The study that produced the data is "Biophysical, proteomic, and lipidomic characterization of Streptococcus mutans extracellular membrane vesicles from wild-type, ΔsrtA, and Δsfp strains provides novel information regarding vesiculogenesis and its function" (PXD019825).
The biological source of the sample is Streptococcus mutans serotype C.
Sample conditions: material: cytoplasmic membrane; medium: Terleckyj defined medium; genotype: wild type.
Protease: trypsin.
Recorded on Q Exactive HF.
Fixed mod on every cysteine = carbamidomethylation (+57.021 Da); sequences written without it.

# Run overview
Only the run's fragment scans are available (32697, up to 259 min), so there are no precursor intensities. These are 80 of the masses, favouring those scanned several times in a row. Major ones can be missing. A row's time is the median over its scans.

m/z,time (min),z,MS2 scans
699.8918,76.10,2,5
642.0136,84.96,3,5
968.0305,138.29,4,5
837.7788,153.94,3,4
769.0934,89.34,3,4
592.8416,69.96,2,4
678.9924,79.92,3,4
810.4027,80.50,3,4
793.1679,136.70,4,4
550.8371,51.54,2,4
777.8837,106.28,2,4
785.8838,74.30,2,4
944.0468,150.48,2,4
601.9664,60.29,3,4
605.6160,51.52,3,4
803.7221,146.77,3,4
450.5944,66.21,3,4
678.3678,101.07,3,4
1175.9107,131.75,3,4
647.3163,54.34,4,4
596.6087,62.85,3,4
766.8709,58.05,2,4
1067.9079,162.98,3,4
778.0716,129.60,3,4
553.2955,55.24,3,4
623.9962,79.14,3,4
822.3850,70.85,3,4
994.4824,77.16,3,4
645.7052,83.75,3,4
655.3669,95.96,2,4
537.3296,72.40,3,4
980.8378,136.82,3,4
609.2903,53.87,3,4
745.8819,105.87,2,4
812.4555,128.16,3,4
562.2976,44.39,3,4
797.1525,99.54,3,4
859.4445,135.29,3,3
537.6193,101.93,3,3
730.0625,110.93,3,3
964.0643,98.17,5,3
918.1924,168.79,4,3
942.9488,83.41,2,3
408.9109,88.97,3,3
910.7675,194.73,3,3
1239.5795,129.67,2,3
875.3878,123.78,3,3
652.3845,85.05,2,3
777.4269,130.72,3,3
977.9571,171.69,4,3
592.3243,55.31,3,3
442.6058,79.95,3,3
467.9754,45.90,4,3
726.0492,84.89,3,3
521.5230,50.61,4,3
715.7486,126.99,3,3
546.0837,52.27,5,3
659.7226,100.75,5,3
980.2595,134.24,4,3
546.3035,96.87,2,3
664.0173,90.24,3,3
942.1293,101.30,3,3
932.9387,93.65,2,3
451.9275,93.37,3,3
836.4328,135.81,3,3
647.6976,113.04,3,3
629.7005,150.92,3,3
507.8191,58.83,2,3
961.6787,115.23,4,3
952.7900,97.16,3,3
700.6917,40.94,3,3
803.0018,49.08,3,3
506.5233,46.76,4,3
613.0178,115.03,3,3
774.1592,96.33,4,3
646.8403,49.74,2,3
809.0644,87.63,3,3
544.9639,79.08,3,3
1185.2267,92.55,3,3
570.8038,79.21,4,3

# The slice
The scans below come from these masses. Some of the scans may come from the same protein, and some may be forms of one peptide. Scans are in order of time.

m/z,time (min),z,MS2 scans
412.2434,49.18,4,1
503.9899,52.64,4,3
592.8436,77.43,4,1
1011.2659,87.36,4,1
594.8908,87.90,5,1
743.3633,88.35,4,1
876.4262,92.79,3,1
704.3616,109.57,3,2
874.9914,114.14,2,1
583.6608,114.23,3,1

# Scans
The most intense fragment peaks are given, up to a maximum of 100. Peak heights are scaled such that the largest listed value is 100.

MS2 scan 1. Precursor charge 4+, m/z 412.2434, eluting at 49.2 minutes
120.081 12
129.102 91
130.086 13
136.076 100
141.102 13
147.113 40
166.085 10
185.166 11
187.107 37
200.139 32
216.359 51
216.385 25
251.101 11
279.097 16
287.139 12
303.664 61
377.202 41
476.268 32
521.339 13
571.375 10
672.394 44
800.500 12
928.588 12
Explained peaks:
147.11 y1 +K
377.20 y3 +TE
476.27 y4 +V
672.39 y6 +PV
800.50 y7 +K
928.59 y8 +K
521.34 y9(2+) +I
129.10 y1-H2O
130.09 y1-NH3
200.14 a2
251.10 internal-YD-CO
279.10 internal-YD
136.08 imm(Y)
Proposed peptides: {"NLYDVIKKPVVTEK": 0.99}
From: Large ribosomal subunit protein uL23 (rplW, A0AAX1K133)

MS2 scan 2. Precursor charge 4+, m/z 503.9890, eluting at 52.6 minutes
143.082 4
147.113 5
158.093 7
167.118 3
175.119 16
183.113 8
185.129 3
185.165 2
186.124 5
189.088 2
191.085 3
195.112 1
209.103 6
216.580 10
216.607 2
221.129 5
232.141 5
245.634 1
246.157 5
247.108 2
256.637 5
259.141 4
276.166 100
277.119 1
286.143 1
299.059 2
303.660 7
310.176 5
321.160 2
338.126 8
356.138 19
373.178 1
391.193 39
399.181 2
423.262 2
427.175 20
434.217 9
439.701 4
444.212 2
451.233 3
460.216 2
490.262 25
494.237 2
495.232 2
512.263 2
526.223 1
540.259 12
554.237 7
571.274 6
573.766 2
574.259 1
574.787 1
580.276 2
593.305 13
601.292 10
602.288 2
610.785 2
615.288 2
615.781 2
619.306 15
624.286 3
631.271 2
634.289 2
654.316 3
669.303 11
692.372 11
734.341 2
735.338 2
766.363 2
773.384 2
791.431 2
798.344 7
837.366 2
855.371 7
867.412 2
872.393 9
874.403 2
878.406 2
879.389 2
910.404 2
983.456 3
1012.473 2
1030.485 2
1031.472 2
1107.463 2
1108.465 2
Explained peaks:
175.12 y1 +R
276.17 y2 +T
391.19 y3 +D
490.26 y4 +V
245.63 y4(2+)
619.31 y5 +E
766.36 y6 +F
867.41 y7 +T
434.22 y7(2+)
1030.49 y8 +Y
356.14 b3 +SMH
427.18 b4 +A
540.26 b5 +L
669.30 b6 +E
798.34 b7 +E
855.37 b8 +G
983.46 b9 +K
573.77 b10(2+) +Y
624.29 b11(2+) +T
158.09 y1-NH3
259.14 y2-NH3
373.18 y3-H2O
601.29 y5-H2O
1012.47 y8-H2O
571.27 y9-NH3(2+)
338.13 b3-H2O
615.29 b11-H2O(2+)
615.78 b11-NH3(2+)
191.09 a2
399.18 a4
512.26 a5
185.13 internal-AL
186.12 internal-GK
209.10 internal-HA
277.12 internal-FE
451.23 internal-HALE
Proposed peptides: {"SMHALEEGKYTFEVDTR": 0.99}
From: Large ribosomal subunit protein uL23 (rplW, A0AAX1K133)

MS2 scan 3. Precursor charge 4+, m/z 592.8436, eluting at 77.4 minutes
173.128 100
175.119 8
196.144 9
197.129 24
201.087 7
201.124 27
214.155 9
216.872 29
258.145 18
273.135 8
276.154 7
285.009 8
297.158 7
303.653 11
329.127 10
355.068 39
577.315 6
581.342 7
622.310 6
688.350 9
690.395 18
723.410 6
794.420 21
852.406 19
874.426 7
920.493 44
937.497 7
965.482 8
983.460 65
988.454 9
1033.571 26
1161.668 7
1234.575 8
Explained peaks:
276.15 y2 +EK
577.32 y5 +TSI
690.40 y6 +L
920.49 y8 +TE
1033.57 y9 +L
1161.67 y10 +K
581.34 y10(2+)
258.15 y2-H2O
794.42 b7-NH3
214.16 a2
329.13 internal-PCA
Proposed peptides: {"QILKPCAISPVKLTELTSIEK": 0.90}
From: NAD(P)H-dependent oxidoreductase (IGS65_001545, A0AAX1K3W6)

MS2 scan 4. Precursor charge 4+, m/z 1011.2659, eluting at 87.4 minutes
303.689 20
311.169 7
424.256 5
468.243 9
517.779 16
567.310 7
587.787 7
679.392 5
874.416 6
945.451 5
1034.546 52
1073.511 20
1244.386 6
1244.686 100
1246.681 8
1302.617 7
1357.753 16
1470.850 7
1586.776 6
Explained peaks:
468.24 y4
567.31 y5 +V
1034.55 y9
517.78 y9(2+)
1244.69 y11 +PI
1357.75 y12 +L
679.39 y12(2+)
1470.85 y13 +I
874.42 b8
945.45 b9 +A
1073.51 b10 +Q
587.79 b11(2+) +T
1302.62 b12 +Q
311.17 internal-PNV
424.26 internal-PNVI
Proposed peptides: {"KATEQTSQAQTQSQSQAEQSNPNVILPIPQELVGTYK": 0.90}
From: Uncharacterized protein (SMU_503c, Q8DVI5)

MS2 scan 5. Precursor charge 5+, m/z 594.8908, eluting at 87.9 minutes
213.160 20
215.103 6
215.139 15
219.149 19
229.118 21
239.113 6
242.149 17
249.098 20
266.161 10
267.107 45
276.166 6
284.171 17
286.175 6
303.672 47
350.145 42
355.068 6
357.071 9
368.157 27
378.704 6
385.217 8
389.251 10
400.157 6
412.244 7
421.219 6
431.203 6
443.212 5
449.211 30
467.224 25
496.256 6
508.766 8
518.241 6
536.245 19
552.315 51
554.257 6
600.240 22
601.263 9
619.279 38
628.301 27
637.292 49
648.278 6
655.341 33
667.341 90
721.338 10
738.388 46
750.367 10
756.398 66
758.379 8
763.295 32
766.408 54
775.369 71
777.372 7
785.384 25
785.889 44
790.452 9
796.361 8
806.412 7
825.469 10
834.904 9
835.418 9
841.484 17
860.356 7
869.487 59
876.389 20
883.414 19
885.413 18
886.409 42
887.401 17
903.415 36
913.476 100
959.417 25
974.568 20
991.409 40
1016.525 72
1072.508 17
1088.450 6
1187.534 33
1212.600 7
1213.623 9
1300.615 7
Explained peaks:
284.17 y2 +HK
385.22 y3 +T
628.30 y5 +NE
775.37 y6 +F
903.42 y7 +Q
1016.53 y8 +L
508.77 y8(2+)
806.41 y13(2+)
835.42 y21(3+)
267.11 b2 +EH
368.16 b3 +T
467.22 b4 +V
554.26 b5 +S
883.41 b8 +TLD
619.28 b16(3+)
266.16 y2-H2O
496.26 y4-H2O
885.41 y7-H2O
886.41 y7-NH3
443.21 y7-H2O(2+)
655.34 y11-H2O(2+)
249.10 b2-H2O
350.15 b3-H2O
449.21 b4-H2O
536.25 b5-H2O
637.29 b6-H2O
750.37 b7-H2O
1212.60 b11-H2O
239.11 a2
Proposed peptides: {"EHTVSTLDLYAEHFDPVLQFNETHK": 0.99}
From: NAD(P)H-dependent oxidoreductase (IGS65_001545, A0AAX1K3W6)
Likely interfering peptide: VRVNADTIFVDYLTR (3+), giving y2 276.17, y3 389.25, y4 552.32, y5 667.34, b7 756.40, y6 766.41, b8 869.49, y7 913.48

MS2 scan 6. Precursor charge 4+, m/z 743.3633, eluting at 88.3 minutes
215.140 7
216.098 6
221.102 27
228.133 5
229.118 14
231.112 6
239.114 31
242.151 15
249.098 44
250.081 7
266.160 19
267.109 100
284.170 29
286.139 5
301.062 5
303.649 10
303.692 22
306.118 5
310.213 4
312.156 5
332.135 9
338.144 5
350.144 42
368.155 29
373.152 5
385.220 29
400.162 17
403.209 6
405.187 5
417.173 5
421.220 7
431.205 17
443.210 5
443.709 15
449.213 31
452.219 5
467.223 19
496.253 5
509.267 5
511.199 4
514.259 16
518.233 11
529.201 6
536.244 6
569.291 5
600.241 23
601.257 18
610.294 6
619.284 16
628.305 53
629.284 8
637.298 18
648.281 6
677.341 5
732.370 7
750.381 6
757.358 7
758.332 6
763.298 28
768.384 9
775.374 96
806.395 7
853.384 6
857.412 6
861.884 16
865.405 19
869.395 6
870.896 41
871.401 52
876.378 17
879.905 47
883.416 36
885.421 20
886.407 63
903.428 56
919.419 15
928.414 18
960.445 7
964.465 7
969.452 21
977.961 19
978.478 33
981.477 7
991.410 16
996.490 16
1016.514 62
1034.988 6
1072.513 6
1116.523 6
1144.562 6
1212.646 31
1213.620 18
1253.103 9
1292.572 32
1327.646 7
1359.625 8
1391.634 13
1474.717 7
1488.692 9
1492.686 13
The same neutral mass as scan 5, in a different charge state and at about the same time. The peaks in common include scan 5's b16(3+), y2, y3, y5, y6, y7, y8 and y13(2+).
Explained peaks:
284.17 y2 +HK
385.22 y3 +T
514.26 y4 +E
628.31 y5 +N
775.37 y6 +F
903.43 y7 +Q
452.22 y7(2+)
1016.51 y8 +L
1212.65 y10 +PV
1327.65 y11 +D
1474.72 y12 +F
806.40 y13(2+) +H
267.11 b2 +EH
368.16 b3 +T
467.22 b4 +V
768.38 b7 +STL
883.42 b8 +D
996.49 b9 +L
1359.63 b12 +YAE
879.91 b15(2+) +HFD
928.41 b16(2+) +P
619.28 b16(3+)
977.96 b17(2+) +V
266.16 y2-H2O
496.25 y4-H2O
610.29 y5-H2O
757.36 y6-H2O
758.33 y6-NH3
885.42 y7-H2O
886.41 y7-NH3
443.21 y7-H2O(2+)
443.71 y7-NH3(2+)
249.10 b2-H2O
350.14 b3-H2O
449.21 b4-H2O
536.24 b5-H2O
637.30 b6-H2O
750.38 b7-H2O
865.41 b8-H2O
978.48 b9-H2O
870.90 b15-H2O(2+)
919.42 b16-H2O(2+)
239.11 a2
215.14 internal-TL
229.12 internal-LD
242.15 internal-LQ
310.21 internal-PVL
312.16 internal-DPV
338.14 internal-AEH
400.16 internal-HFD
529.20 internal-EHFD
871.40 b15-H2O(2+) 13C
Proposed peptides: {"EHTVSTLDLYAEHFDPVLQFNETHK": 0.99}
From: NAD(P)H-dependent oxidoreductase (IGS65_001545, A0AAX1K3W6)

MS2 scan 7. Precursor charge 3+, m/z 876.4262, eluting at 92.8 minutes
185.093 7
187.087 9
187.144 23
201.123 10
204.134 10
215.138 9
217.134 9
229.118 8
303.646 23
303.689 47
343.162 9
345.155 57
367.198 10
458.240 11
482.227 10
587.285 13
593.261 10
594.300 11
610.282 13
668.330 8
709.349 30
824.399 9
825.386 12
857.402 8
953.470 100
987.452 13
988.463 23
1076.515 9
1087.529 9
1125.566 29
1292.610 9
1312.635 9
Explained peaks:
204.13 y2 +GK
367.20 y3 +Y
482.23 y4 +D
610.28 y5 +Q
709.35 y6 +V
953.47 y8 +PF
345.16 b3 +SAW
458.24 b4 +I
1125.57 b10
593.26 y5-NH3
1076.52 y19-H2O(2+)
185.09 internal-PS
187.14 internal-IT-CO
215.14 internal-IT
343.16 internal-VQD
587.29 internal-PFVQD
Proposed peptides: {"SAWIITTHNTPSFAM(+15.99)PFVQDYGK": 0.90}
From: NAD(P)H-dependent oxidoreductase (IGS65_001545, A0AAX1K3W6)

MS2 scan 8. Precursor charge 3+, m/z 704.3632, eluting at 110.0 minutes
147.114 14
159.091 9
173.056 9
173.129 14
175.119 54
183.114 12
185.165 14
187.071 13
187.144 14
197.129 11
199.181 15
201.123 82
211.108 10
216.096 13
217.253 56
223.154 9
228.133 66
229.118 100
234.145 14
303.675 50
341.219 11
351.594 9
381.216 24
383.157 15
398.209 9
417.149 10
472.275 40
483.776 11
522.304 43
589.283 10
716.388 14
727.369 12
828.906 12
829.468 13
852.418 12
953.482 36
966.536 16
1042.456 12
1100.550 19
Explained peaks:
147.11 y1 +K
234.15 y2 +S
381.22 y3 +F
953.48 y9
1100.55 y10 +F
828.91 y15(2+)
229.12 b2 +VE
727.37 y13-H2O(2+)
211.11 b2-H2O
201.12 a2
Proposed peptides: {"VELLGQSFHFLTDSGVFSK": 0.90}
From: Class I SAM-dependent methyltransferase (IGS65_002645, A0AAX1K3U2)

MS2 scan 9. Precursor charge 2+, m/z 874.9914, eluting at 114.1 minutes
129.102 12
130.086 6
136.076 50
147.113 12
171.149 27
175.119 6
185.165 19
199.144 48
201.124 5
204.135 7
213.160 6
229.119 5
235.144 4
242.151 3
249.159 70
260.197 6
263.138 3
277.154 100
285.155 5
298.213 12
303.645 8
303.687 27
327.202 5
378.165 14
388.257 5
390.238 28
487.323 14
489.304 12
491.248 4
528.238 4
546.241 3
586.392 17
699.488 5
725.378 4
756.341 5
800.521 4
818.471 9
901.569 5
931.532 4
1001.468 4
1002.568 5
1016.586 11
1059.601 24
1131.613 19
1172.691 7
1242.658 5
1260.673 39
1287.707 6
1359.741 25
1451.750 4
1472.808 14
Explained peaks:
147.11 y1 +K
260.20 y2 +L
487.32 y4 +NL
586.39 y5 +V
699.49 y6 +I
800.52 y7 +T
901.57 y8 +T
1016.59 y9 +D
1131.61 y10 +D
1260.67 y11 +E
1359.74 y12 +V
1472.81 y13 +L
277.15 b2 +IY
390.24 b3 +L
489.30 b4 +V
129.10 y1-H2O
130.09 y1-NH3
1242.66 y11-H2O
249.16 a2
185.17 internal-LV-CO
201.12 internal-VE-CO
213.16 internal-LV
229.12 internal-VE
327.20 internal-IVN
136.08 imm(Y)
Proposed peptides: {"IYLVEDDTTIVNLLK": 0.99}
From: Response regulator transcription factor (IGS65_003190, A0AAX1K479)
Likely interfering peptide: VVVYDLGALDTITALGK (2+), giving b2 199.14, y2 204.14, b3 298.21, y4 388.26, y11 1059.60, y12 1172.69, y13 1287.71

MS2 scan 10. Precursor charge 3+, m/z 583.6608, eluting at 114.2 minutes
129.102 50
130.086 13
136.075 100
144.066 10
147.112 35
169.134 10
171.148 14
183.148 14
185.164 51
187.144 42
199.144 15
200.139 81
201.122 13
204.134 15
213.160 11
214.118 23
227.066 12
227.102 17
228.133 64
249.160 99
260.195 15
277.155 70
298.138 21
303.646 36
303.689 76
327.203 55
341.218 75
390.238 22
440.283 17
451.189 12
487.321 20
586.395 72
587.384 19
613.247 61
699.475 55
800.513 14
Same neutral mass as scan 9, in a different charge state and at about the same time. Recurring here: that scan's b2, b3, y1, y2, y4, y5, y6 and y7.
Explained peaks:
147.11 y1 +K
260.20 y2 +L
187.14 y3(2+) +L
487.32 y4 +N
586.40 y5 +V
699.48 y6 +I
800.51 y7 +T
277.16 b2 +IY
390.24 b3 +L
129.10 y1-H2O
130.09 y1-NH3
249.16 a2
185.16 internal-LV-CO
200.14 internal-NL-CO
213.16 internal-LV
214.12 internal-VN
228.13 internal-NL
327.20 internal-IVN
341.22 internal-NLL
440.28 internal-IVNL
136.08 imm(Y)
Proposed peptides: {"IYLVEDDTTIVNLLK": 0.99}
From: Response regulator transcription factor (IGS65_003190, A0AAX1K479)

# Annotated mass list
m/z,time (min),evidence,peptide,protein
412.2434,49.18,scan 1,NLYDVIKKPVVTEK,rplW
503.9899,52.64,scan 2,SMHALEEGKYTFEVDTR,rplW
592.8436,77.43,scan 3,QILKPCAISPVKLTELTSIEK,NAD(P)H-dependent oxidoreductase (A0AAX1K3W6)
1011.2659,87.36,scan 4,KATEQTSQAQTQSQSQAEQSNPNVILPIPQELVGTYK,Uncharacterized protein (Q8DVI5)
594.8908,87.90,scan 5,EHTVSTLDLYAEHFDPVLQFNETHK,NAD(P)H-dependent oxidoreductase (A0AAX1K3W6)
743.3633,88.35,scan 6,EHTVSTLDLYAEHFDPVLQFNETHK,NAD(P)H-dependent oxidoreductase (A0AAX1K3W6)
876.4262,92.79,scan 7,SAWIITTHNTPSFAM(+15.99)PFVQDYGK,NAD(P)H-dependent oxidoreductase (A0AAX1K3W6)
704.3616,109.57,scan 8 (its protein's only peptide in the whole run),VELLGQSFHFLTDSGVFSK,Class I SAM-dependent methyltransferase (A0AAX1K3U2) (rests on one peptide)
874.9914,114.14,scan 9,IYLVEDDTTIVNLLK,Response regulator transcription factor (A0AAX1K479)
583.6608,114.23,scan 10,IYLVEDDTTIVNLLK,Response regulator transcription factor (A0AAX1K479)

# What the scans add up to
- Scans 1 and 2: 2 peptides of Large ribosomal subunit protein uL23 (rplW, A0AAX1K133). These scans cover residues 2-32 of its 99 residues.
- Scans 3, 5, 6 and 7: 3 peptides of NAD(P)H-dependent oxidoreductase (IGS65_001545, A0AAX1K3W6). These scans cover residues 30-54, 121-143 and 148-168 of its 188 residues.